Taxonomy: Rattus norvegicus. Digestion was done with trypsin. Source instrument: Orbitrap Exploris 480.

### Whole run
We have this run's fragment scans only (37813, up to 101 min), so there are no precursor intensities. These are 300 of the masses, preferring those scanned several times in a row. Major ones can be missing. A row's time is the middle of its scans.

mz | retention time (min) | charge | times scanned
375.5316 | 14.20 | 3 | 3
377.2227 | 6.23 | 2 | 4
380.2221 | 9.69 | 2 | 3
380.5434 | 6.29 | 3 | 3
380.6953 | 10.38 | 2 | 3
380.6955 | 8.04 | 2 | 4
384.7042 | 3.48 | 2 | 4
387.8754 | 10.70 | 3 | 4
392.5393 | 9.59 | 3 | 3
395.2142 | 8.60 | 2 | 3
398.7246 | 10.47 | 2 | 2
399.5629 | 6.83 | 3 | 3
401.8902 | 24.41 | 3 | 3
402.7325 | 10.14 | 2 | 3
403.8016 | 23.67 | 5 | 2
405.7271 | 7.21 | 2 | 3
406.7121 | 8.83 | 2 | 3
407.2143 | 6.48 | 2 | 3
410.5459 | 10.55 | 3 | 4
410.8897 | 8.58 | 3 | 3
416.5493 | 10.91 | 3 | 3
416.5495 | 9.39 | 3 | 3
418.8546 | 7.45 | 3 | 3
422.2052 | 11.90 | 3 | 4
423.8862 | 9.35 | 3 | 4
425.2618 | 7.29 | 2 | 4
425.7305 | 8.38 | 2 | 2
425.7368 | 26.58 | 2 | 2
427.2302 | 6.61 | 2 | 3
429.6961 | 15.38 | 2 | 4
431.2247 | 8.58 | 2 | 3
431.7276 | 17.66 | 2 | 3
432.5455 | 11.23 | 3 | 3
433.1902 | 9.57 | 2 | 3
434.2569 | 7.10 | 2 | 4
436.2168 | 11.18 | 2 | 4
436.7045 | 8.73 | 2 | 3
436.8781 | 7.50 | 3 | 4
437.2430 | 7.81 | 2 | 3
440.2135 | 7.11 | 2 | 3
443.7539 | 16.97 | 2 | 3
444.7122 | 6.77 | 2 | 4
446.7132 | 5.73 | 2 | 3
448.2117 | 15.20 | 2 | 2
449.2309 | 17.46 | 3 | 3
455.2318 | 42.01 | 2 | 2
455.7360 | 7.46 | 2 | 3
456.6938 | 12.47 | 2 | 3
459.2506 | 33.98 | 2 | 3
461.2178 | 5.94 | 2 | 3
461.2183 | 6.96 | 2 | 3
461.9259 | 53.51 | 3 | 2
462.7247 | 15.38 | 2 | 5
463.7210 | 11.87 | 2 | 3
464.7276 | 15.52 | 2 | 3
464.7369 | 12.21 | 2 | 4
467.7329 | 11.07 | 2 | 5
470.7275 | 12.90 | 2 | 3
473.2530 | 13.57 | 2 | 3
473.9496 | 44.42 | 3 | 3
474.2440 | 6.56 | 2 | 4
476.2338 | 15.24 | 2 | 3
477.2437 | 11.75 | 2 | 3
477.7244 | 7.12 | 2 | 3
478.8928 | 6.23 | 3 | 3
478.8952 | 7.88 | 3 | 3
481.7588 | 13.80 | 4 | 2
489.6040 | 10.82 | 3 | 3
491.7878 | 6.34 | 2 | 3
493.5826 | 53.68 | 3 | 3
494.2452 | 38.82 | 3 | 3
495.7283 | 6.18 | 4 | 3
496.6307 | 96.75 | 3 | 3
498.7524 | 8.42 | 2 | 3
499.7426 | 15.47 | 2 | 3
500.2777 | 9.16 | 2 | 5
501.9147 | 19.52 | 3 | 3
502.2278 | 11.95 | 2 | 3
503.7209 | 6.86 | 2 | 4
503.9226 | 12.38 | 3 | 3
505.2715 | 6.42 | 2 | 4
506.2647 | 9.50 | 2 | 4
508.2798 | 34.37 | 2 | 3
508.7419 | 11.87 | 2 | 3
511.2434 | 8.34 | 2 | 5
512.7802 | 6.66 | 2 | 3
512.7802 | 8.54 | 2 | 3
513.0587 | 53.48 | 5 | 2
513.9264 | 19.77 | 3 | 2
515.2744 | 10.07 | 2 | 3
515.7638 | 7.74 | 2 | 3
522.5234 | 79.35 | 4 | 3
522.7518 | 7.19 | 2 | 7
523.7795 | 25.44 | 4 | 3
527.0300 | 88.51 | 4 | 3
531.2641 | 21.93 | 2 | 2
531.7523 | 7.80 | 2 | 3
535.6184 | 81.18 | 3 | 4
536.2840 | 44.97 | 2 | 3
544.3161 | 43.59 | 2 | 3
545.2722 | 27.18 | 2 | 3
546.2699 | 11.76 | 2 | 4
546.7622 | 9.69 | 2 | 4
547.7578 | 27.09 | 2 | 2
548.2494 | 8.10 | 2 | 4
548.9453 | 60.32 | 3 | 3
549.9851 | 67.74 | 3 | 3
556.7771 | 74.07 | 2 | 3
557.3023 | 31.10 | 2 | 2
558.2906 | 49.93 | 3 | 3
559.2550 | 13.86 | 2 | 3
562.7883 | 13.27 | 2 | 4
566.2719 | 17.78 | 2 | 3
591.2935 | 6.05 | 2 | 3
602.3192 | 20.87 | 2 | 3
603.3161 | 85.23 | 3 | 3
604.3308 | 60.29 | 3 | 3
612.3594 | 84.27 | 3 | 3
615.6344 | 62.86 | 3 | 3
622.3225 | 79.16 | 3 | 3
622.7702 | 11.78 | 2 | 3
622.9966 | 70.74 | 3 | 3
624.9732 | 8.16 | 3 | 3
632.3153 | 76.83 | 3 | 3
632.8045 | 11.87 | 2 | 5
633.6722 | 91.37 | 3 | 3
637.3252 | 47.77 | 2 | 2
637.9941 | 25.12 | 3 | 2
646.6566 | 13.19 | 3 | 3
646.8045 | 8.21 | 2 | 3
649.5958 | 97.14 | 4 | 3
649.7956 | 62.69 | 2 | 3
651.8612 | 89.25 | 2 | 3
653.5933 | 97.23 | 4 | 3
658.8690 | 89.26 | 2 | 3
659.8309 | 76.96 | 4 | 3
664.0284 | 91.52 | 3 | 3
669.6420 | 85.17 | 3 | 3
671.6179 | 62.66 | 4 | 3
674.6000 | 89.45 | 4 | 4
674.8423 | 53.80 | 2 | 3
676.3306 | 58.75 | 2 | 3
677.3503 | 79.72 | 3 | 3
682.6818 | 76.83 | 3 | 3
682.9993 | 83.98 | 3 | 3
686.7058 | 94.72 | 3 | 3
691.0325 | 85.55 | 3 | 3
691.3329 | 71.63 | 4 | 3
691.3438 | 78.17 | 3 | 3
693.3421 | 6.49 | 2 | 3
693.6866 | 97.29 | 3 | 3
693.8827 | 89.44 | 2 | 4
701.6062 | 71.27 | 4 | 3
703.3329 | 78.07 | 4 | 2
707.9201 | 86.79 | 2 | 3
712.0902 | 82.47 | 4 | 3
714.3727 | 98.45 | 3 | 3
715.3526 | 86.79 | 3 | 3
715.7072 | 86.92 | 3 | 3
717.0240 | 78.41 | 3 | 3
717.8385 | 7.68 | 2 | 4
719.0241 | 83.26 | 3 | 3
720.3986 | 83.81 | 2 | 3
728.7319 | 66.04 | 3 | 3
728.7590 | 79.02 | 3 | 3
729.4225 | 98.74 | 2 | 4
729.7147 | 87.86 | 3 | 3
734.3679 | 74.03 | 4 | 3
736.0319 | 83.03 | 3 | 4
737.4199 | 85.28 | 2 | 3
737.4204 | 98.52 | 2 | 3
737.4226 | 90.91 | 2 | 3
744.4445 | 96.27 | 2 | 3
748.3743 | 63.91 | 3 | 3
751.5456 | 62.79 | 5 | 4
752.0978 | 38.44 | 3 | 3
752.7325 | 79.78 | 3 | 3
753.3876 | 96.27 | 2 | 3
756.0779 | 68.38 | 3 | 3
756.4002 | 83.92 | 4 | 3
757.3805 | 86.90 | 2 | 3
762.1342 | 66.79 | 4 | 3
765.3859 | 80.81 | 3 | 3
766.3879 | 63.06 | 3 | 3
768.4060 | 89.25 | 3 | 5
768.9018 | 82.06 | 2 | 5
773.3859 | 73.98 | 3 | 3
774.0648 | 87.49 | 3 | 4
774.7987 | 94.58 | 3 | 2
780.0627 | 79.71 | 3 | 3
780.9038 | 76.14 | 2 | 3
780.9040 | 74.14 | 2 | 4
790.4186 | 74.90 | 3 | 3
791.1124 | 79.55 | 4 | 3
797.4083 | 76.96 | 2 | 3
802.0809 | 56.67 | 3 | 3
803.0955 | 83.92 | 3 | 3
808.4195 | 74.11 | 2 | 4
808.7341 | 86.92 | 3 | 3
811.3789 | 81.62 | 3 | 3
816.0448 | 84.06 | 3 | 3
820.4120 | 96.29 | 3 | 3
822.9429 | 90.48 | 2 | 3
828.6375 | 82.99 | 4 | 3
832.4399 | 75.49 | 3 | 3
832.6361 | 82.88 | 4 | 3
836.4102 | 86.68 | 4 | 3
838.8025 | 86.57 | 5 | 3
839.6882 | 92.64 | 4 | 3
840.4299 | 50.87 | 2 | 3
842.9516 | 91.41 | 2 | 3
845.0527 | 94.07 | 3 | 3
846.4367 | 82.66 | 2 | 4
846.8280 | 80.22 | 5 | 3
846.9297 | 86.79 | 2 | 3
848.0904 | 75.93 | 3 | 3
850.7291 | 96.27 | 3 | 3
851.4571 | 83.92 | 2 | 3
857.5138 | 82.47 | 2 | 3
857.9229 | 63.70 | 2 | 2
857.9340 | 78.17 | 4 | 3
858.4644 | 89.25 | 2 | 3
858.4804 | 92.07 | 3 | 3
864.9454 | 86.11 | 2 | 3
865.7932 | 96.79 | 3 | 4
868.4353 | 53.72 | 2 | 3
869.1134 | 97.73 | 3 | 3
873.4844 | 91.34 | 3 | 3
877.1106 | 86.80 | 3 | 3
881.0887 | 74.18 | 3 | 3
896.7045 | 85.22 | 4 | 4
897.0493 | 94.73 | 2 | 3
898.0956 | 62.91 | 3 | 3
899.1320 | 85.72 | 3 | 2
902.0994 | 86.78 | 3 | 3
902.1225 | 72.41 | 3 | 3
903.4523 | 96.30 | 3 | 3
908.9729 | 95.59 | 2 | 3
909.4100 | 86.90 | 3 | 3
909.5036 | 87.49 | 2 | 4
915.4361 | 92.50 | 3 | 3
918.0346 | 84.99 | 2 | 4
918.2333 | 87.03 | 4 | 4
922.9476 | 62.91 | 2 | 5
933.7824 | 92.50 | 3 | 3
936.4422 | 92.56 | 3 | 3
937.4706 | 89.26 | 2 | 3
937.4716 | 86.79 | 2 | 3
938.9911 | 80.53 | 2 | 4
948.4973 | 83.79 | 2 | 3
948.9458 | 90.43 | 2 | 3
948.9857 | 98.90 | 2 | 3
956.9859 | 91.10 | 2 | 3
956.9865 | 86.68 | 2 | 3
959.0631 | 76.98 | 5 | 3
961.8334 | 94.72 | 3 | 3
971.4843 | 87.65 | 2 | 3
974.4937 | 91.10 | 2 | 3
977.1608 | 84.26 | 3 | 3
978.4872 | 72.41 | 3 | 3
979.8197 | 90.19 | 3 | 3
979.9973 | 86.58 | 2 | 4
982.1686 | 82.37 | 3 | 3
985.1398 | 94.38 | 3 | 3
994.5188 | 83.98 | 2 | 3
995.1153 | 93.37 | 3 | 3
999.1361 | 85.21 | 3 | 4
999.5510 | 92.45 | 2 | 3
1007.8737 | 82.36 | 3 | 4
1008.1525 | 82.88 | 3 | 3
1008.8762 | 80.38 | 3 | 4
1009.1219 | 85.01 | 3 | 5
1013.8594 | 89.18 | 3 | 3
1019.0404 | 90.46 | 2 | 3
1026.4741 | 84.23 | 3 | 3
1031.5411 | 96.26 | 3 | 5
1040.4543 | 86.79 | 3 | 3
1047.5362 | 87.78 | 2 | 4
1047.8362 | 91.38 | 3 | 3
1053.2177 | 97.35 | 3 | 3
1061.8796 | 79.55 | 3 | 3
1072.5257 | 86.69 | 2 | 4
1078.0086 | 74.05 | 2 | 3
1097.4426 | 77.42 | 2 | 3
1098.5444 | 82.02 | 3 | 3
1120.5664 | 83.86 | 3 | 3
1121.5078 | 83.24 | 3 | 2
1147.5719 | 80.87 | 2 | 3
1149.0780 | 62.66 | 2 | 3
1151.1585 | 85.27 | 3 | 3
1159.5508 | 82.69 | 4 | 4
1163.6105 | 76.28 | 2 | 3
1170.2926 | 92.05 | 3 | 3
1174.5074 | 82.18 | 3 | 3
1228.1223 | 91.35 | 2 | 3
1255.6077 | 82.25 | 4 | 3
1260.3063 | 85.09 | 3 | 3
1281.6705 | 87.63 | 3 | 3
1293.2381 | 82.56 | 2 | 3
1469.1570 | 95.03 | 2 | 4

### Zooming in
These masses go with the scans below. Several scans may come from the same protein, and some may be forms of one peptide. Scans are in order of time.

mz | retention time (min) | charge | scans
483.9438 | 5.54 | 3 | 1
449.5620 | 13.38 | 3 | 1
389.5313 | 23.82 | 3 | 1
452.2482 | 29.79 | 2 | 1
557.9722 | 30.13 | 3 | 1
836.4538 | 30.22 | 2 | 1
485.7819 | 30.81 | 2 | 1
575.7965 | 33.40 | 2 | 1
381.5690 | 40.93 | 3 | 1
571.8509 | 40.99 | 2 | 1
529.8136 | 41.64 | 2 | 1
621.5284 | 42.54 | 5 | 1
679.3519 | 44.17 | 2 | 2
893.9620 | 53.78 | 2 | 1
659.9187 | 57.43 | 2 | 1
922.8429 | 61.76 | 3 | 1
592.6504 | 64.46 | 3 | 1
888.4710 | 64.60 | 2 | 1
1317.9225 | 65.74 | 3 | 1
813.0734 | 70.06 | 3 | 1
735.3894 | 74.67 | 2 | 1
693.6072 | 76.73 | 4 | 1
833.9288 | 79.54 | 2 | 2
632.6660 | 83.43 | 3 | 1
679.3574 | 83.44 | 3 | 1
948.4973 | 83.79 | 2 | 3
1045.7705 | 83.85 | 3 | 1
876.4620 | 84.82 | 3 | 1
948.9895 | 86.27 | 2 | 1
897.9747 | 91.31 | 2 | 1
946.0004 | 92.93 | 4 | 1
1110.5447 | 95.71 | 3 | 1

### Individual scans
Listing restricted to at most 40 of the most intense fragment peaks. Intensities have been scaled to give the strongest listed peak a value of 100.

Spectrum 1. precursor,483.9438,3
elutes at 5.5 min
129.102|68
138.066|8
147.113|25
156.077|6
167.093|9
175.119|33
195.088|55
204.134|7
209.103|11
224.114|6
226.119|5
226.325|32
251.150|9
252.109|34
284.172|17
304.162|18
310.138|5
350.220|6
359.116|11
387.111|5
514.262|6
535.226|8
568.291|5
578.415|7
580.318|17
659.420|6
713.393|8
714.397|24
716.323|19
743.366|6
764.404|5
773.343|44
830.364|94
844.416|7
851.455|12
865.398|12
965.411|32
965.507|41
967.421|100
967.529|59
Ions assigned: 147.113 (y1 +K), 284.172 (y2 +H), 514.262 (y4 +TE), 743.366 (y6 +TQ), 844.416 (y7 +T), 129.102 (b2++ +KK)
First choice: KKHLVTTQTEHK
Estimated probability: 90%
Next best: n/a
From: Cysteine desulfurase (Nfs1, Q99P39)
Probably mixed in: HGGPADEER, 2+, precursor 484.21. Ions: 175.119 (y1), 195.088 (b2), 252.109 (b3), 304.162 (y2), 535.226 (b6), 716.323 (y6), 773.343 (y7), 830.364 (y8)

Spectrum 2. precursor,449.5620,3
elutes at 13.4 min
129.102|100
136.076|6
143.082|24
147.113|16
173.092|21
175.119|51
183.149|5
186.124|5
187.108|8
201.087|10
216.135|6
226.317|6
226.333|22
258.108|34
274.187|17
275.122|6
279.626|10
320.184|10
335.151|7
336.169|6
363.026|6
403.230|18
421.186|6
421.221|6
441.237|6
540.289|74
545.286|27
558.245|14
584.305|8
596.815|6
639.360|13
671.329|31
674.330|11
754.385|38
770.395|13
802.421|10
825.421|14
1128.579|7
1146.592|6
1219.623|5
Ions assigned: 175.119 (y1 +R), 335.151 (y2 +C[+57.0215]), 545.286 (y4 +PL), 674.330 (y5 +E), 802.421 (y6 +K), 1146.592 (y9 +ESK), 201.087 (b2 +AE), 1128.579 (y9-H2O), 173.092 (a2)
First choice: AEESKKEPLC[+57.0215]R
Estimated probability: 99%
Next best: n/a
From: Ubiquitin domain-containing protein UBFD1 (Ubfd1, A6I8V8)
Probably mixed in: KVLHMDR, 2+, precursor 449.75. Ions: 421.186 (y3), 558.245 (y4), 671.329 (y5), 770.395 (y6)

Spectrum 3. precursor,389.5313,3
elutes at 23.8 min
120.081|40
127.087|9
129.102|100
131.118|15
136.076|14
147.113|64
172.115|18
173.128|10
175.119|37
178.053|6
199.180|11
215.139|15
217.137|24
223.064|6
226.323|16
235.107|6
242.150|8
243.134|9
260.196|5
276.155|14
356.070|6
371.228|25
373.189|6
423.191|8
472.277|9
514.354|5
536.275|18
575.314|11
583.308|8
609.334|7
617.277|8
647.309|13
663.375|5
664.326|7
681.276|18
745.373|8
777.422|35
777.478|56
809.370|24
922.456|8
Ions assigned: 147.113 (y1 +K), 276.155 (y2 +E), 423.191 (y3 +M[+15.9949]), 681.276 (y5 +EE), 809.370 (y6 +K), 922.456 (y7 +L), 129.102 (y1-H2O), 617.277 (y5-CH4SO), 745.373 (y6-CH4SO), 217.137 (a2), 371.228 (int LKE)
First choice: MILKEEM[+15.9949]EK
Estimated probability: 99%
Next best: n/a
From: Dematin actin binding protein (Dmtn, A0A8I6AT61)

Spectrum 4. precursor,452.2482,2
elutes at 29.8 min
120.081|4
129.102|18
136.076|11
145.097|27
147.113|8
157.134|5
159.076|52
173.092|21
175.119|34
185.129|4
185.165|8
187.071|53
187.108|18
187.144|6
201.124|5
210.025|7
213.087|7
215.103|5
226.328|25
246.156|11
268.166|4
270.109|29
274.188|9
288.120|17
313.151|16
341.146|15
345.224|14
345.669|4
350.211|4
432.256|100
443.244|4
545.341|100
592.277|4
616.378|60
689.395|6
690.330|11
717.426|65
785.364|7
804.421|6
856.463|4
Ions assigned: 175.119 (y1 +R), 246.156 (y2 +A), 345.224 (y3 +V), 432.256 (y4 +S), 545.341 (y5 +L), 616.378 (y6 +A), 717.426 (y7 +T), 187.071 (b2 +GE), 288.120 (b3 +T), 350.211 (y7-H2O++), 270.109 (b3-H2O), 341.146 (b4-H2O), 159.076 (a2), 443.244 (precursor-H2O++), 145.097 (int TA-CO), 157.134 (int AL-CO), 173.092 (int TA), 185.129 (int AL), 187.108 (int SV), 201.124 (int LS)
First choice: GETALSVAR
Estimated probability: 99%
Next best: n/a
From: Oxaloacetate tautomerase Fahd2a, mitochondrial (Fahd2a, B2RYW9)

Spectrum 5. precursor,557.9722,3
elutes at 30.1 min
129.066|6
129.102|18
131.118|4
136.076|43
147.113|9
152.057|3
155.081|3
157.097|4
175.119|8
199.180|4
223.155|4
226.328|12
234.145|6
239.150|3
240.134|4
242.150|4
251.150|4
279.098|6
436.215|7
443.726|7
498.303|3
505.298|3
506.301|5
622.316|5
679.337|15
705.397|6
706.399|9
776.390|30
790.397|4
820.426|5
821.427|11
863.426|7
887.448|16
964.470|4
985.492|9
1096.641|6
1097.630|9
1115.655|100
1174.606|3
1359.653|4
Ions assigned: 175.119 (y1 +R), 436.215 (y4 +SSS), 622.316 (y6 +SV), 679.337 (y7 +G), 776.390 (y8 +P), 863.426 (y9 +S), 964.470 (y10 +T), 1174.606 (y12 +PL), 242.150 (b2 +LQ), 498.303 (b4 +KQ)
First choice: LQKQPLTSPGSVSSSR
Estimated probability: 99%
Next best: n/a
From: Dematin actin binding protein (Dmtn, A0A8I6AT61)

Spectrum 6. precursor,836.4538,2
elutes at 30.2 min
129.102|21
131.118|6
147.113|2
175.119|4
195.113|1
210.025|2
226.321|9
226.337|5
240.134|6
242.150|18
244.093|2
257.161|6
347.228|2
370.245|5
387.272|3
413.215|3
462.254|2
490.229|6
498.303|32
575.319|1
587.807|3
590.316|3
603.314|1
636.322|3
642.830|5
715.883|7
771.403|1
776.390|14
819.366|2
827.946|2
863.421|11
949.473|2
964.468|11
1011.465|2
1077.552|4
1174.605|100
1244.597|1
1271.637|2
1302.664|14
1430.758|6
The same neutral mass as scan 5, at another charge and at about the same time. Shared peaks include scan 5's b2, b4, y1, y8, y9, y10 and y12.
Ions assigned: 175.119 (y1 +R), 776.390 (y8), 863.421 (y9 +S), 964.468 (y10 +T), 1077.552 (y11 +L), 1174.605 (y12 +P), 587.807 (y12++), 1302.664 (y13 +Q), 1430.758 (y14 +K), 715.883 (y14++), 242.150 (b2 +LQ), 370.245 (b3 +K), 498.303 (b4 +Q), 642.830 (y13-H2O++), 771.403 (y15-NH3++), 827.946 (precursor-NH3++), 257.161 (int QK)
First choice: LQKQPLTSPGSVSSSR
Estimated probability: 99%
Next best: n/a
From: Dematin actin binding protein (Dmtn, A0A8I6AT61)

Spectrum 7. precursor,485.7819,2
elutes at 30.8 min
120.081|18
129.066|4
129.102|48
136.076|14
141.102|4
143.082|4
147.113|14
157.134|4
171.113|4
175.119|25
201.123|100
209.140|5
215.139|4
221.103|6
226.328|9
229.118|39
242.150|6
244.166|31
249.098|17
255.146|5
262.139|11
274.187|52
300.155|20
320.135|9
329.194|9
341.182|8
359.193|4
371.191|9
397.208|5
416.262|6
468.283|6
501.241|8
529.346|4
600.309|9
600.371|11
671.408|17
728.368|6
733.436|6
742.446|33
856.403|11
Ions assigned: 147.113 (y1 +K), 262.139 (y2 +D), 600.371 (y5 +IPK), 671.408 (y6 +A), 742.446 (y7 +A), 229.118 (b2 +DL), 300.155 (b3 +A), 371.191 (b4 +A), 129.102 (y1-H2O), 201.123 (a2), 143.082 (int AA), 341.182 (int PKD)
First choice: DLAAIPKDK
Estimated probability: 95%
Next best: n/a
From: Dematin actin binding protein (Dmtn, A0A8I6AT61)

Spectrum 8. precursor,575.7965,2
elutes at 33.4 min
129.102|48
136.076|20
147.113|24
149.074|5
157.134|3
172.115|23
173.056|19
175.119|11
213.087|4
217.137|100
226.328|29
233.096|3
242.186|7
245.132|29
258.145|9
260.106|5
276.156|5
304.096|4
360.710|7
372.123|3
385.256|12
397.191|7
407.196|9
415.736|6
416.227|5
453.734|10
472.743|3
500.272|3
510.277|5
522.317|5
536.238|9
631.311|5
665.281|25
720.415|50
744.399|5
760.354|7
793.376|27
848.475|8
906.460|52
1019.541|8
Against scan 3, the neutral mass is about 15.99 Da lighter. Recurring here: that scan's y1 and y2. Shifted by that mass: that scan's y3 to 407.196, y5 to 665.281, y6 to 793.376, y7 to 906.460.
Ions assigned: 147.113 (y1 +K), 276.156 (y2 +E), 407.196 (y3 +M), 536.238 (y4 +E), 665.281 (y5 +E), 793.376 (y6 +K), 397.191 (y6++), 906.460 (y7 +L), 453.734 (y7++), 1019.541 (y8 +I), 510.277 (y8++), 245.132 (b2 +MI), 744.399 (b6), 129.102 (y1-H2O), 258.145 (y2-H2O), 260.106 (y4-NH3++), 217.137 (a2), 242.186 (int LK), 500.272 (int LKEE)
First choice: MILKEEMEK
Estimated probability: 99%
Next best: n/a
From: Dematin actin binding protein (Dmtn, A0A8I6AT61)

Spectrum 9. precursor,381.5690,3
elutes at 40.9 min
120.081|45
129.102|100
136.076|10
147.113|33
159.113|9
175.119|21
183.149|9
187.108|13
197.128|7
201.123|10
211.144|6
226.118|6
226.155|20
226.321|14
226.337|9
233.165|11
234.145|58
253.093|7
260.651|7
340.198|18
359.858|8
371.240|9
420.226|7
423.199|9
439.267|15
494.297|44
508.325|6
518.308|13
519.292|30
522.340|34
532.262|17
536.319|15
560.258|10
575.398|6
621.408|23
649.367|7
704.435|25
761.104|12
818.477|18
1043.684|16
Ions assigned: 147.113 (y1 +K), 234.145 (y2 +S), 494.297 (y4 +IF), 704.435 (y6 +PI), 818.477 (y7 +N), 197.128 (b2 +VP), 439.267 (b4 +KN), 536.319 (b5 +P), 129.102 (y1-H2O), 518.308 (b5-H2O), 519.292 (b5-NH3), 508.325 (a5), 183.149 (int PI-CO), 211.144 (int PI), 226.155 (int PK), 340.198 (int PKN), 120.081 (immonium F)
First choice: VPKNPIIFSK
Estimated probability: 99%
Next best: n/a
From: Oxaloacetate tautomerase Fahd2a, mitochondrial (Fahd2a, B2RYW9)

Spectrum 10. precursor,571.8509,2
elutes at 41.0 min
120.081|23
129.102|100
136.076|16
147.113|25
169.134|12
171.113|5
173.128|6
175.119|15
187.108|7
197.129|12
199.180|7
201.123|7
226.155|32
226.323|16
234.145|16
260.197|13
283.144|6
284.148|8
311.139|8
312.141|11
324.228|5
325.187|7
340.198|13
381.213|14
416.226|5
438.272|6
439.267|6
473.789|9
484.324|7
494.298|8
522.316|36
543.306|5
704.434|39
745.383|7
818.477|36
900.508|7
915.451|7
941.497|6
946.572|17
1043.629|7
The same neutral mass as scan 9, in a different charge state and at about the same time. Recurring here: scan 9's b2, b4, y1, y2, y4, y6 and y7.
Ions assigned: 147.113 (y1 +K), 234.145 (y2 +S), 381.213 (y3 +F), 494.298 (y4 +I), 704.434 (y6 +PI), 818.477 (y7 +N), 946.572 (y8 +K), 473.789 (y8++), 1043.629 (y9 +P), 522.316 (y9++), 197.129 (b2 +VP), 439.267 (b4 +KN), 129.102 (y1-H2O), 169.134 (a2), 226.155 (int PK), 324.228 (int PII), 325.187 (int NPI), 340.198 (int PKN), 438.272 (int NPII), 120.081 (immonium F)
First choice: VPKNPIIFSK
Estimated probability: 99%
Next best: n/a
From: Oxaloacetate tautomerase Fahd2a, mitochondrial (Fahd2a, B2RYW9)

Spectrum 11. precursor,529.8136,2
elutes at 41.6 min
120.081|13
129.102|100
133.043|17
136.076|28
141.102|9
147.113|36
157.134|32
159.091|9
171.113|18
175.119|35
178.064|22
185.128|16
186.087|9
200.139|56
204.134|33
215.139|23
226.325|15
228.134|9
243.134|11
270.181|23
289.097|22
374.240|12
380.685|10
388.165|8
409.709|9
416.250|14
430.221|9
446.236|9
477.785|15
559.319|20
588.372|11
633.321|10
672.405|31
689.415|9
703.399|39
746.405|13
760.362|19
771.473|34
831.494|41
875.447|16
Ions assigned: 147.113 (y1 +K), 204.134 (y2 +G), 374.240 (y4 +GL), 588.372 (y6 +TL), 703.399 (y7 +D), 831.494 (y8 +K), 416.250 (y8++), 228.134 (b2 +NL), 129.102 (y1-H2O), 200.139 (a2)
First choice: NLKDTLGLGK
Estimated probability: 85%
Next best: NLKDTLGIGK, probability 15%
Leucine and isoleucine cannot be told apart here.
From: Cytoplasmic protein (Nck2, A6INR5)

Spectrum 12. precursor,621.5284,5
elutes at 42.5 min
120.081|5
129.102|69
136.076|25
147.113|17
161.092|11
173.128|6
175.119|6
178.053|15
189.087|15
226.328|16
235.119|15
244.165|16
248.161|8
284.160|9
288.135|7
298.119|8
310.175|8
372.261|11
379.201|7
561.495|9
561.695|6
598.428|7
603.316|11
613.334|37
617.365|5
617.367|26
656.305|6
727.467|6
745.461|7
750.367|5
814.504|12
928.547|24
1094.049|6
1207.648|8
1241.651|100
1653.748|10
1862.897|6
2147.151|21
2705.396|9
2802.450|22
Ions assigned: 147.113 (y1 +K), 310.175 (y2 +Y), 617.367 (y5 +PPI), 745.461 (y6 +K), 2147.151 (y18), 2705.396 (y22), 2802.450 (y23 +P), 189.087 (b2 +TS), 129.102 (y1-H2O), 284.160 (b3-H2O), 161.092 (a2), 656.305 (int PHFHH), 120.081 (immonium F), 136.076 (immonium Y)
First choice: TSLPHFHHPETTRPDSNIYKKPPIYK
Estimated probability: 90%
Next best: n/a
From: Dematin actin binding protein (Dmtn, A0A8I6AT61)

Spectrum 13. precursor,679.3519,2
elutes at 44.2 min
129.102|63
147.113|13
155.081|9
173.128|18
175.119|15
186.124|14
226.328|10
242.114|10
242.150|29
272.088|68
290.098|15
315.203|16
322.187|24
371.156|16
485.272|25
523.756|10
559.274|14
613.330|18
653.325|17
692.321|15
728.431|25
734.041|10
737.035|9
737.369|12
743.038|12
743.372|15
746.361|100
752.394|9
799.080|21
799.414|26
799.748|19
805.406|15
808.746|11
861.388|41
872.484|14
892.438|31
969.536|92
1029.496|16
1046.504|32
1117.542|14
Ions assigned: 147.113 (y1 +K), 728.431 (y7), 872.484 (y9 +GS), 969.536 (y10 +P), 485.272 (y10++), 290.098 (b3 +DSS), 129.102 (y1-H2O), 613.330 (y13-NH3++), 272.088 (b3-H2O), 371.156 (b4-H2O), 242.114 (int PGS)
First choice: DSSVPGSPSNIVAK
Estimated probability: 90%
Next best: n/a
From: Dematin actin binding protein (Dmtn, A0A8I6AT61)
Probably mixed in: SIQHSISMPAMR, 2+, precursor 679.34. Ions: 175.119 (y1), 692.321 (y6), 805.406 (y7), 892.438 (y8), 1029.496 (y9)

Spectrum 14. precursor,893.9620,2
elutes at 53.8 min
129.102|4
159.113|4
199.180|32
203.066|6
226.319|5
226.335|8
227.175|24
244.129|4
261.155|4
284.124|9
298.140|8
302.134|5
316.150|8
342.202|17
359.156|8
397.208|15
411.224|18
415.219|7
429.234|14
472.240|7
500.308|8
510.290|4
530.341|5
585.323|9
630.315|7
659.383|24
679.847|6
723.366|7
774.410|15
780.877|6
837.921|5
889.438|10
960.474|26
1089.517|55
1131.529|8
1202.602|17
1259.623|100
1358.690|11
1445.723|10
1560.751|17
Ions assigned: 261.155 (y2 +NK), 530.341 (y4 +RL), 659.383 (y5 +E), 774.410 (y6 +D), 889.438 (y7 +D), 960.474 (y8 +A), 1089.517 (y9 +E), 1202.602 (y10 +I), 1259.623 (y11 +G), 630.315 (y11++), 1358.690 (y12 +V), 679.847 (y12++), 1445.723 (y13 +S), 723.366 (y13++), 1560.751 (y14 +D), 780.877 (y14++), 227.175 (b2 +IL), 342.202 (b3 +D), 429.234 (b4 +S), 585.323 (b6 +VG), 129.102 (y1-H2O), 244.129 (y2-NH3), 411.224 (b4-H2O), 510.290 (b5-H2O), 199.180 (a2), 203.066 (int DS), 284.124 (int DSV-H2O), 298.140 (int LDS-H2O), 302.134 (int DSV), 316.150 (int LDS), 359.156 (int DSVG), 415.219 (int LDSV)
First choice: ILDSVGIEADDERLNK
Estimated probability: 99%
Next best: n/a
From: Large ribosomal subunit protein P2 (Rplp2, P02401)

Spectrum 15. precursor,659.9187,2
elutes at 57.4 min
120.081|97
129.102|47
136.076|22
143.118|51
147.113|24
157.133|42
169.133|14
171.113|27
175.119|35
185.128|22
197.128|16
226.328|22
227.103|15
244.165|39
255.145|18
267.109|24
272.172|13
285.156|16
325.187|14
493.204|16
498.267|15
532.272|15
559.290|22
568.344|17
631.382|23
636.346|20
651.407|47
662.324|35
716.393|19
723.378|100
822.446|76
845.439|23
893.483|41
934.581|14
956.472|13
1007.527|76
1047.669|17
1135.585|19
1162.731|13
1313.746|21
Ions assigned: 175.119 (y1 +R), 272.172 (y2 +P), 1162.731 (y11), 934.581 (b9), 1047.669 (b10 +I), 255.145 (y2-NH3), 651.407 (precursor-NH3++)
First choice: RALAAQLPLIPR
Estimated probability: 90%
Next best: n/a
From: Oxaloacetate tautomerase Fahd2a, mitochondrial (Fahd2a, B2RYW9)
Probably mixed in: ALQNAVSTFVNR, 2+, precursor 660.35. Ions: 185.128 (b2), 498.267 (b5), 636.346 (y5), 723.378 (y6), 822.446 (y7), 893.483 (y8), 1007.527 (y9), 1135.585 (y10)

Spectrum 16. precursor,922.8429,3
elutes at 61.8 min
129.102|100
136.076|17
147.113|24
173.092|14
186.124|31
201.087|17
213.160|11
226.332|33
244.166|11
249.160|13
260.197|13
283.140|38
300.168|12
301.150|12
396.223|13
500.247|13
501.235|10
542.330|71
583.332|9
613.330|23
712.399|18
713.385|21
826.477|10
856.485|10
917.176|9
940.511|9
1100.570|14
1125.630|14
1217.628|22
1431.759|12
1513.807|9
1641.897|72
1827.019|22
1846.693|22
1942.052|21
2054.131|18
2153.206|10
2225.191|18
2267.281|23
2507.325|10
Ions assigned: nothing assigned
First choice: no confident match

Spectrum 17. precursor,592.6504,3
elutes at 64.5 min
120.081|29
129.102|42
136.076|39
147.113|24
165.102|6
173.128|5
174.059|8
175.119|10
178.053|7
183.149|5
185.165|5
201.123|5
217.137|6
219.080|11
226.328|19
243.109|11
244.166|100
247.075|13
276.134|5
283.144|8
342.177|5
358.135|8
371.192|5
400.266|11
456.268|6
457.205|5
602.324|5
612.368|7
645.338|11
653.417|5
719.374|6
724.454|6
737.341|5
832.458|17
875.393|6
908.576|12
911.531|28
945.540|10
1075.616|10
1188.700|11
Ions assigned: 147.113 (y1 +K), 244.166 (y2 +P), 1075.616 (y10), 1188.700 (y11 +L), 247.075 (b2 +MD), 129.102 (y1-H2O), 219.080 (a2), 342.177 (int NQV), 358.135 (int DNQ), 371.192 (int DLAA), 457.205 (int DNQV), 136.076 (immonium Y)
First choice: MDNQVLGYKDLAAIPK
Estimated probability: 90%
Next best: n/a
From: Dematin actin binding protein (Dmtn, A0A8I6AT61)

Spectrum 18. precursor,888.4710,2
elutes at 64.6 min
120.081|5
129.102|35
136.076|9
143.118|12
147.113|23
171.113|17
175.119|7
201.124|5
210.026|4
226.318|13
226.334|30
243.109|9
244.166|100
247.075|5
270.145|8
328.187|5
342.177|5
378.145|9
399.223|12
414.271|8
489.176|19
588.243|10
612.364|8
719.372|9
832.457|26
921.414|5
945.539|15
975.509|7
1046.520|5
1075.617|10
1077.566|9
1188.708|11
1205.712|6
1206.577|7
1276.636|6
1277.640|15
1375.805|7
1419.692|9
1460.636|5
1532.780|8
The same neutral mass as scan 17, in a different charge state and at about the same time. The peaks in common include scan 17's b2, y1, y2, y10 and y11.
Ions assigned: 147.113 (y1 +K), 244.166 (y2 +P), 1075.617 (y10), 1188.708 (y11 +L), 247.075 (b2 +MD), 489.176 (b4 +NQ), 588.243 (b5 +V), 921.414 (b8 +LGY), 1419.692 (b13), 1532.780 (b14 +I), 129.102 (y1-H2O), 143.118 (int LG-CO), 171.113 (int LG), 243.109 (int NQ), 342.177 (int NQV), 136.076 (immonium Y)
First choice: MDNQVLGYKDLAAIPK
Estimated probability: 99%
Next best: n/a
From: Dematin actin binding protein (Dmtn, A0A8I6AT61)

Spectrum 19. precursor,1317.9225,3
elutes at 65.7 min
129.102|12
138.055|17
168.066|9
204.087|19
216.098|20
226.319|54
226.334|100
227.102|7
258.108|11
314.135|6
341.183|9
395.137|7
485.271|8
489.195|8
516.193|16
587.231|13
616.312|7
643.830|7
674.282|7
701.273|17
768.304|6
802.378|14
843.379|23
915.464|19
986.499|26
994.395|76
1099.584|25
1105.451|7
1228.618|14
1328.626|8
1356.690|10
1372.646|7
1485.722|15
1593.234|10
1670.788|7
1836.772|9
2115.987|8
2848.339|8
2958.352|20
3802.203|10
Ions assigned: 768.304 (y8), 994.395 (y10 +PE), 1836.772 (y18), 485.271 (b5), 616.312 (b6 +M), 802.378 (b8 +GE), 915.464 (b9 +L), 986.499 (b10 +A), 1099.584 (b11 +L), 1228.618 (b12 +E), 1356.690 (b14 +GA), 1485.722 (b15 +E), 1670.788 (b17 +GQ), 2115.987 (b22), 1328.626 (b27++), 2958.352 (b30 +SSQ), 216.098 (int SQ), 227.102 (int PE), 258.108 (int EGA), 314.135 (int TPD), 341.183 (int PDK), 516.193 (int PESSD), 587.231 (int PESSDA)
First choice: KLAGDMGELALEGAEGQAEGSTPDKEASSQPESSDANTSS
Estimated probability: 90%
Next best: n/a
From: cAMP-dependent protein kinase inhibitor gamma (Pkig, F7F4X2)

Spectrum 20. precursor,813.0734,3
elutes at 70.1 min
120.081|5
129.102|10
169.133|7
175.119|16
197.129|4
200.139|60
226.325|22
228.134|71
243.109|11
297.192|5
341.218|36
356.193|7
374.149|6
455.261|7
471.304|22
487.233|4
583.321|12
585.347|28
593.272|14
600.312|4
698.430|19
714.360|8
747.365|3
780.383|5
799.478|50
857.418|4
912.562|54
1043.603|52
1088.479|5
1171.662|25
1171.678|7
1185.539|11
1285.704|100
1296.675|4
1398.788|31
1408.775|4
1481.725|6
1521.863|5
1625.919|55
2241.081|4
Ions assigned: 747.365 (y7), 1088.479 (y10 +PED), 1185.539 (y11 +P), 593.272 (y11++), 1481.725 (y14 +PAK), 2241.081 (y20), 197.129 (b2 +VP), 169.133 (a2)
First choice: VPPEYLWAPAKPPEDASDRADL
Estimated probability: 60%
Next best: something else, probability 40%
From: Selenoprotein M (Selenom, A0A0G2JZZ4), if the peptide is right

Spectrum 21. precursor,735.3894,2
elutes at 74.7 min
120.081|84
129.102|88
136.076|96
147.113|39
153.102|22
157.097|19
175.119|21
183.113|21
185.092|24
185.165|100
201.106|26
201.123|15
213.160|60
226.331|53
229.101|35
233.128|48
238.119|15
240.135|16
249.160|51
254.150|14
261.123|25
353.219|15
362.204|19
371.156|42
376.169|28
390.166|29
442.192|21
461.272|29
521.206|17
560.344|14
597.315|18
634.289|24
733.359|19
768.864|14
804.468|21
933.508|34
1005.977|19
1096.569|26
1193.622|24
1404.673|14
Ions assigned: 147.113 (y1 +K), 362.204 (y3 +TN), 461.272 (y4 +V), 560.344 (y5 +V), 804.468 (y7 +ML), 933.508 (y8 +E), 1096.569 (y9 +Y), 1193.622 (y10 +P), 597.315 (y10++), 129.102 (y1-H2O), 249.160 (a2), 390.166 (int PYE), 521.206 (int PYEM), 634.289 (int PYEML), 733.359 (int PYEMLV), 136.076 (immonium Y)
First choice: IYPYEMLVVTNK
Estimated probability: 99%
Next best: n/a
From: Dematin actin binding protein (Dmtn, A0A8I6AT61)

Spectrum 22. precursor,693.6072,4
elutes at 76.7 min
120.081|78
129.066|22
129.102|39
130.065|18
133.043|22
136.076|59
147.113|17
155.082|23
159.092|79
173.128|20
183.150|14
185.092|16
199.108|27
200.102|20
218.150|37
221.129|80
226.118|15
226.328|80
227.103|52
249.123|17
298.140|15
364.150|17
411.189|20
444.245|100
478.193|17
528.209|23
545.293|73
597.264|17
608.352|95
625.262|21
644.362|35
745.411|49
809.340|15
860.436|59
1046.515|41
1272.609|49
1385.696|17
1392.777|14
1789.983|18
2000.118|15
Ions assigned: 147.113 (y1 +K), 608.352 (y5), 1789.983 (y17), 2000.118 (y19 +PL), 249.123 (b2 +TF), 364.150 (b3 +D), 129.102 (y1-H2O), 221.129 (a2), 226.118 (int GPA), 444.245 (int VTKD), 120.081 (immonium F), 133.043 (immonium C(cam))
First choice: TFDTFC[+57.0215]PLGPALVTKDTIADPHNLK
Estimated probability: 90%
Next best: n/a
From: Oxaloacetate tautomerase Fahd2a, mitochondrial (Fahd2a, B2RYW9)

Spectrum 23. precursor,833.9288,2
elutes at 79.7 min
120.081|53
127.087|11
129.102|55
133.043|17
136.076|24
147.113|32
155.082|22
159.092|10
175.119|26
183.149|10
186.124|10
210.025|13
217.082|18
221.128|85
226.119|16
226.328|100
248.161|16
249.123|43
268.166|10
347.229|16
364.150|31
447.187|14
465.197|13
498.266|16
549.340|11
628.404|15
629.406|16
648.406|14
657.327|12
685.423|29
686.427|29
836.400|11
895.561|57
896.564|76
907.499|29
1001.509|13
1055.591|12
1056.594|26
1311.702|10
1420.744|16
Relative to scan 22, this peptide measures about 1104.56 Da lighter. The peaks in common include that scan's b2, b3 and y1. Moved by the same mass: that scan's y17 to 685.423 (y7 here), y19 to 895.561 (y9 here).
Ions assigned: 147.113 (y1 +K), 248.161 (y2 +T), 347.229 (y3 +V), 628.404 (y6 +PAL), 685.423 (y7 +G), 895.561 (y9 +PL), 1055.591 (y10 +C[+57.0215]), 249.123 (b2 +TF), 364.150 (b3 +D), 465.197 (b4 +T), 129.102 (y1-H2O), 447.187 (b4-H2O), 221.128 (a2), 127.087 (int GP-CO), 155.082 (int GP), 217.082 (int DT), 226.119 (int GPA), 268.166 (int PLG), 549.340 (int PLGPAL), 120.081 (immonium F), 133.043 (immonium C(cam))
First choice: TFDTFC[+57.0215]PLGPALVTK
Estimated probability: 99%
Next best: n/a
From: Oxaloacetate tautomerase Fahd2a, mitochondrial (Fahd2a, B2RYW9)

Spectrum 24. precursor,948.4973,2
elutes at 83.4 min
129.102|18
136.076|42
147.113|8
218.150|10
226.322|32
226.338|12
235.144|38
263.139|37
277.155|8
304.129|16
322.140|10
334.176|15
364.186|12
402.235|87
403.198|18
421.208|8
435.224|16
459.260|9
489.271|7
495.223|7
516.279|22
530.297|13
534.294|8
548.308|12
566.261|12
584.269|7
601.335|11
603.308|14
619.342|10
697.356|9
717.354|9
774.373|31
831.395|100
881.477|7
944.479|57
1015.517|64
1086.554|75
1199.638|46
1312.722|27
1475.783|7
Ions assigned: 147.113 (y1 +K), 218.150 (y2 +A), 402.235 (y4 +PS), 516.279 (y5 +N), 603.308 (y6 +S), 717.354 (y7 +N), 774.373 (y8 +G), 831.395 (y9 +G), 944.479 (y10 +L), 1015.517 (y11 +A), 1086.554 (y12 +A), 1199.638 (y13 +L), 1312.722 (y14 +L), 1475.783 (y15 +Y), 263.139 (b2 +YV), 334.176 (b3 +A), 421.208 (b4 +S), 584.269 (b5 +Y), 697.356 (b6 +L), 881.477 (b8 +LA), 129.102 (y1-H2O), 403.198 (b4-H2O), 566.261 (b5-H2O), 235.144 (a2), 277.155 (int YL), 304.129 (int ASY-H2O), 322.140 (int ASY), 364.186 (int SYL), 435.224 (int ASYL), 136.076 (immonium Y)
First choice: YVASYLLAALGGNSNPSAK
Estimated probability: 99%
Next best: n/a
From: Large ribosomal subunit protein P2 (Rplp2, P02401)

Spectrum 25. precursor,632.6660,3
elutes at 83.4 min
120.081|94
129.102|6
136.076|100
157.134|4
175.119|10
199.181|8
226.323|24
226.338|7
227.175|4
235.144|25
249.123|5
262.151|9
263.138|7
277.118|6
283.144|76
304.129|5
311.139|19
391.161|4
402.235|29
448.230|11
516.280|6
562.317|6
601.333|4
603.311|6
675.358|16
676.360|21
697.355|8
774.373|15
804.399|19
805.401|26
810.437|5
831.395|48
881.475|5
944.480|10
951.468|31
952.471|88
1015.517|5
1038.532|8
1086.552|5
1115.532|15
The same neutral mass as scan 24, at another charge and at about the same time. The peaks in common include scan 24's y4, y5, y6, y8, y9, y10, y11 and y12.
Ions assigned: 402.235 (y4), 516.280 (y5 +N), 603.311 (y6 +S), 774.373 (y8 +GN), 831.395 (y9 +G), 944.480 (y10 +L), 1015.517 (y11 +A), 1086.552 (y12 +A), 263.138 (b2 +YV), 697.355 (b6), 810.437 (b7 +L), 881.475 (b8 +A), 129.102 (y1-H2O), 235.144 (a2), 136.076 (immonium Y)
First choice: YVASYLLAALGGNSNPSAK
Estimated probability: 99%
Next best: n/a
From: Large ribosomal subunit protein P2 (Rplp2, P02401)
Probably mixed in: FYFENLWSR, 2+, precursor 631.30. Ions: 175.119 (y1), 262.151 (y2), 311.139 (b2), 448.230 (y3), 675.358 (y5), 804.399 (y6), 951.468 (y7)

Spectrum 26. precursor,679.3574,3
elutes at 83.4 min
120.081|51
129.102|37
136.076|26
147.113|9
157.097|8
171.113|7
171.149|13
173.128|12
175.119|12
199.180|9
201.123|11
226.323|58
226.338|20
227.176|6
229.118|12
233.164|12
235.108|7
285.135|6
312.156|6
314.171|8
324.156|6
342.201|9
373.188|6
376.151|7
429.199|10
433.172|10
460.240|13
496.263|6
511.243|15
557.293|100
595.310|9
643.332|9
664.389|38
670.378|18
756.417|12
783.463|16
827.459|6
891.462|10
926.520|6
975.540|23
Ions assigned: 147.113 (y1 +K), 460.240 (y4 +PES), 557.293 (y5 +P), 670.378 (y6 +L), 783.463 (y7 +I), 235.108 (b2 +FS), 129.102 (y1-H2O), 324.156 (int PPE), 376.151 (int PYD), 433.172 (int GPYD), 120.081 (immonium F), 136.076 (immonium Y)
First choice: FSSSIVGPYDSIILPPESK
Estimated probability: 90%
Next best: n/a
From: Oxaloacetate tautomerase Fahd2a, mitochondrial (Fahd2a, B2RYW9)

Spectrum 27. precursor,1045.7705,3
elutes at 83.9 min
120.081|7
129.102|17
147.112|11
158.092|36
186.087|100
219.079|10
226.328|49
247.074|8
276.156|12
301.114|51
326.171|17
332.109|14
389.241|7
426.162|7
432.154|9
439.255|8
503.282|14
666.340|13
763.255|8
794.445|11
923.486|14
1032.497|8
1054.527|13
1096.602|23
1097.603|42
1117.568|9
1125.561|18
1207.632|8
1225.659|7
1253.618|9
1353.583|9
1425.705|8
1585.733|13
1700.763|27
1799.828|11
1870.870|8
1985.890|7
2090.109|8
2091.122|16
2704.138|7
Ions assigned: 147.112 (y1 +K), 276.156 (y2 +E), 389.241 (y3 +I), 503.282 (y4 +N), 666.340 (y5 +Y), 794.445 (y6 +K), 923.486 (y7 +E), 1054.527 (y8 +M), 1125.561 (y9 +A), 1253.618 (y10 +Q), 1425.705 (y12 +AT), 1585.733 (y13 +C[+57.0215]), 1700.763 (y14 +D), 1799.828 (y15 +V), 1870.870 (y16 +A), 1985.890 (y17 +D), 2704.138 (y23), 186.087 (b2 +NA), 301.114 (b3 +D), 432.154 (b4 +M), 763.255 (b7 +SED), 129.102 (y1-H2O), 158.092 (a2), 219.079 (int MS), 247.074 (int DM), 332.109 (int SED)
First choice: NADMSEDMQQDAVDC[+57.0215]ATQAMEKYNIEK
Estimated probability: 99%
Next best: n/a
From: Dynein light chain 2, cytoplasmic (Dynll2, Q78P75)

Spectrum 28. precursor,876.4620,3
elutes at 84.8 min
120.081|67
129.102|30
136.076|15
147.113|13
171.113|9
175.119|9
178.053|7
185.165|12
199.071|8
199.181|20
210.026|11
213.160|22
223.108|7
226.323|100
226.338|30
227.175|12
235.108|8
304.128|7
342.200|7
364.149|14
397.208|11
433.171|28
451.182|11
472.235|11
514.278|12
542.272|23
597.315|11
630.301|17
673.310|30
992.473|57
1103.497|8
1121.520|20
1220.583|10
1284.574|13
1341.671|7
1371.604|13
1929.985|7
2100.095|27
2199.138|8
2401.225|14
Compared with scan 14, the neutral mass is about 840.45 Da heavier. The peaks in common include that scan's b2 and b3. Moved by the same mass: that scan's y9 to 1929.985 (y17 here), y11 to 2100.095 (y19 here), y12 to 2199.138 (y20 here), y14 to 2401.225 (y22 here).
Ions assigned: 147.113 (y1 +K), 1929.985 (y17), 2100.095 (y19 +GI), 2199.138 (y20 +V), 2401.225 (y22 +DS), 227.175 (b2 +IL), 342.200 (b3 +D), 129.102 (y1-H2O), 630.301 (y6-NH3), 199.181 (a2)
First choice: ILDSVGIEADDERLNKVISELNGK
Estimated probability: 90%
Next best: n/a
From: Large ribosomal subunit protein P2 (Rplp2, P02401)

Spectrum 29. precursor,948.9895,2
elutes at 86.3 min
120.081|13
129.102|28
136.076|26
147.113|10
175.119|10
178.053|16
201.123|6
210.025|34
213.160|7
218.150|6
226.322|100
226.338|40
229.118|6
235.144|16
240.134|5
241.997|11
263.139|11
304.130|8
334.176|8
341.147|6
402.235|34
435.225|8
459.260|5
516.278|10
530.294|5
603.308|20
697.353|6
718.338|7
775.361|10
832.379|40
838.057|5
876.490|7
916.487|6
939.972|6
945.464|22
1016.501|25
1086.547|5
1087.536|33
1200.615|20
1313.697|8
Against scan 24, the neutral mass is about 0.98 Da heavier. Recurring here: scan 24's b2, b3, b6, y1, y2, y4, y5 and y6. Shifted by that mass: that scan's y7 to 718.338, y8 to 775.361, y9 to 832.379, y10 to 945.464, y11 to 1016.501.
Ions assigned: 147.113 (y1 +K), 218.150 (y2 +A), 402.235 (y4 +PS), 516.278 (y5 +N), 603.308 (y6 +S), 718.338 (y7 +N[+0.9840]), 775.361 (y8 +G), 832.379 (y9 +G), 945.464 (y10 +L), 1016.501 (y11 +A), 1087.536 (y12 +A), 1200.615 (y13 +L), 1313.697 (y14 +L), 263.139 (b2 +YV), 334.176 (b3 +A), 697.353 (b6 +SYL), 129.102 (y1-H2O), 201.123 (y2-NH3), 235.144 (a2), 435.225 (int ASYL), 136.076 (immonium Y)
First choice: YVASYLLAALGGN[+0.9840]SNPSAK
Estimated probability: 99%
Next best: n/a
From: Large ribosomal subunit protein P2 (Rplp2, P02401)

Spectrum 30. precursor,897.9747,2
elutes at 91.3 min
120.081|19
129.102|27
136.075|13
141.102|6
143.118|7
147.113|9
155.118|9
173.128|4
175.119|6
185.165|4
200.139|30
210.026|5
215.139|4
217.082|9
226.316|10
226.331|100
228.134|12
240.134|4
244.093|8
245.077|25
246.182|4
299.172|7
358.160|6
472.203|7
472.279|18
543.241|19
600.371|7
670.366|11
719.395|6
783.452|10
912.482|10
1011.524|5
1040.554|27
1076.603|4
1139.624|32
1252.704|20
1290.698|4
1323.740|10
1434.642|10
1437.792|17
Ions assigned: 147.113 (y1 +K), 670.366 (y5), 783.452 (y6 +L), 1040.554 (y8 +QE), 1139.624 (y9 +V), 1252.704 (y10 +L), 1323.740 (y11 +A), 1437.792 (y12 +N), 719.395 (y12++), 245.077 (b2 +DE), 358.160 (b3 +I), 472.203 (b4 +N), 543.241 (b5 +A), 129.102 (y1-H2O), 217.082 (a2), 200.139 (int IN-CO), 228.134 (int IN), 299.172 (int INA), 120.081 (immonium F), 136.075 (immonium Y)
First choice: DEINALVQELGFYRK
Estimated probability: 99%
Next best: n/a
From: Selenoprotein M (Selenom, A0A0G2JZZ4)

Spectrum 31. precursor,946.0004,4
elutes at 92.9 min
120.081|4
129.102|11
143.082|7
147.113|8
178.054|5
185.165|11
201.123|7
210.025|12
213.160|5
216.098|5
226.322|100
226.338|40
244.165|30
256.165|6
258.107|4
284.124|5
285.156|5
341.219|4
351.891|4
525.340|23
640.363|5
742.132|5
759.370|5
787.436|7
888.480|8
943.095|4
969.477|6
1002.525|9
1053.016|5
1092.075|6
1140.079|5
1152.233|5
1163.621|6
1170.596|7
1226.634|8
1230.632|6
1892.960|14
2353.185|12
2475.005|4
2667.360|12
Ions assigned: 147.113 (y1 +K), 244.165 (y2 +P), 525.340 (y5 +PAL), 640.363 (y6 +D), 787.436 (y7 +F), 888.480 (y8 +T), 1002.525 (y9 +N), 1230.632 (y11 +DL), 213.160 (b2 +LV), 341.219 (b3 +Q), 1163.621 (b10), 2353.185 (b23), 1226.634 (b24++ +V), 129.102 (y1-H2O), 1140.079 (b22-NH3++), 185.165 (a2), 256.165 (int GVV), 284.124 (int DPA), 285.156 (int GIGG), 120.081 (immonium F)
First choice: LVQFQAPHLEEPHVGLESGIGGGVVDLNTFDPALPK
Estimated probability: 90%
Next best: n/a
From: Oxaloacetate tautomerase Fahd2a, mitochondrial (Fahd2a, B2RYW9)

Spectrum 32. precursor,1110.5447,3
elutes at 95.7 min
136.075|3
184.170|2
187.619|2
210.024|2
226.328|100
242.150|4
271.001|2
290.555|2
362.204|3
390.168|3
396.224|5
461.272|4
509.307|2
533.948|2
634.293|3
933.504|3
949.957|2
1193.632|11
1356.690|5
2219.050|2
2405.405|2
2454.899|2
Relative to scan 21, this peptide measures about 1859.85 Da heavier. Shared peaks include that scan's y3, y4, y8 and y10.
Ions assigned: 362.204 (y3 +TNK), 461.272 (y4 +V), 933.504 (y8), 1193.632 (y10 +PY), 1356.690 (y11 +Y), 242.150 (b2 +LQ), 136.075 (immonium Y)
First choice: LQSTEFSPSGSEAGSPGLQIYPYEMLVVTNK
Estimated probability: 60%
Next best: something else, probability 40%
From: a variant or close relative of Dematin actin binding protein (Dmtn, A0A8I6AT61), if the peptide is right

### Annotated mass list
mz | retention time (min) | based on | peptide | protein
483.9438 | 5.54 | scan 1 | KKHLVTTQTEHK | Nfs1
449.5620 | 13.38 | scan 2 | AEESKKEPLC[+57.0215]R | Ubfd1
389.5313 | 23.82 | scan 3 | MILKEEM[+15.9949]EK | Dmtn
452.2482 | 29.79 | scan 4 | GETALSVAR | Fahd2a
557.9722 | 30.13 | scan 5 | LQKQPLTSPGSVSSSR | Dmtn
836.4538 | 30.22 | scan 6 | LQKQPLTSPGSVSSSR | Dmtn
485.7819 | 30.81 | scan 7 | DLAAIPKDK | Dmtn
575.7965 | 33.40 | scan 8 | MILKEEMEK | Dmtn
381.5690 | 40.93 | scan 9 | VPKNPIIFSK | Fahd2a
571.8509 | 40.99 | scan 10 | VPKNPIIFSK | Fahd2a
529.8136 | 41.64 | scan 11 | NLKDTLGLGK | Nck2
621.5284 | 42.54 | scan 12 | TSLPHFHHPETTRPDSNIYKKPPIYK | Dmtn
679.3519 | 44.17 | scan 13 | DSSVPGSPSNIVAK | Dmtn
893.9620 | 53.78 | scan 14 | ILDSVGIEADDERLNK | Rplp2
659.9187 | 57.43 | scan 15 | RALAAQLPLIPR | Fahd2a
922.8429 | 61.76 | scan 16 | not assigned | -
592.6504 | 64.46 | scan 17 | MDNQVLGYKDLAAIPK | Dmtn
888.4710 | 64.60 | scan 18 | MDNQVLGYKDLAAIPK | Dmtn
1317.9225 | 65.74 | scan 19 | KLAGDMGELALEGAEGQAEGSTPDKEASSQPESSDANTSS | Pkig
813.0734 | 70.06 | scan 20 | VPPEYLWAPAKPPEDASDRADL (uncertain) | Selenom, if the peptide is right
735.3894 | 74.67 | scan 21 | IYPYEMLVVTNK | Dmtn
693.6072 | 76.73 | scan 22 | TFDTFC[+57.0215]PLGPALVTKDTIADPHNLK | Fahd2a
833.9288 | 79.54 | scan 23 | TFDTFC[+57.0215]PLGPALVTK | Fahd2a
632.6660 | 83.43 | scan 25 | YVASYLLAALGGNSNPSAK | Rplp2
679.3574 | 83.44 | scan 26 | FSSSIVGPYDSIILPPESK | Fahd2a
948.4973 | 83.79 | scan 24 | YVASYLLAALGGNSNPSAK | Rplp2
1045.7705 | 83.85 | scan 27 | NADMSEDMQQDAVDC[+57.0215]ATQAMEKYNIEK | Dynll2
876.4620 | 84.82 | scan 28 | ILDSVGIEADDERLNKVISELNGK | Rplp2
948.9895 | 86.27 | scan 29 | YVASYLLAALGGN[+0.9840]SNPSAK | Rplp2
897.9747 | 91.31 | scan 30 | DEINALVQELGFYRK | Selenom
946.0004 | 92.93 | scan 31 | LVQFQAPHLEEPHVGLESGIGGGVVDLNTFDPALPK | Fahd2a
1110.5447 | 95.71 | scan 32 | LQSTEFSPSGSEAGSPGLQIYPYEMLVVTNK (uncertain) | a variant or close relative of Dmtn, if the peptide is right

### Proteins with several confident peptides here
- Scans 3, 5, 6, 7, 8, 12, 13, 17, 18 and 21: 7 peptides of Dematin actin binding protein (Dmtn, A0A8I6AT61). These scans cover residues 4-51, 123-148, 251-259 and 342-353 of its 405 residues. Scan 32 may belong here too.
- Scans 4, 9, 10, 15, 22, 23, 26 and 31: 7 peptides of Oxaloacetate tautomerase Fahd2a, mitochondrial (Fahd2a, B2RYW9). These scans cover residues 29-64, 73-93, 126-154 and 209-233 of its 313 residues.
- Scans 14, 24, 25, 28 and 29: 3 peptides of Large ribosomal subunit protein P2 (Rplp2, P02401). These scans cover residues 3-21 and 26-49 of its 115 residues.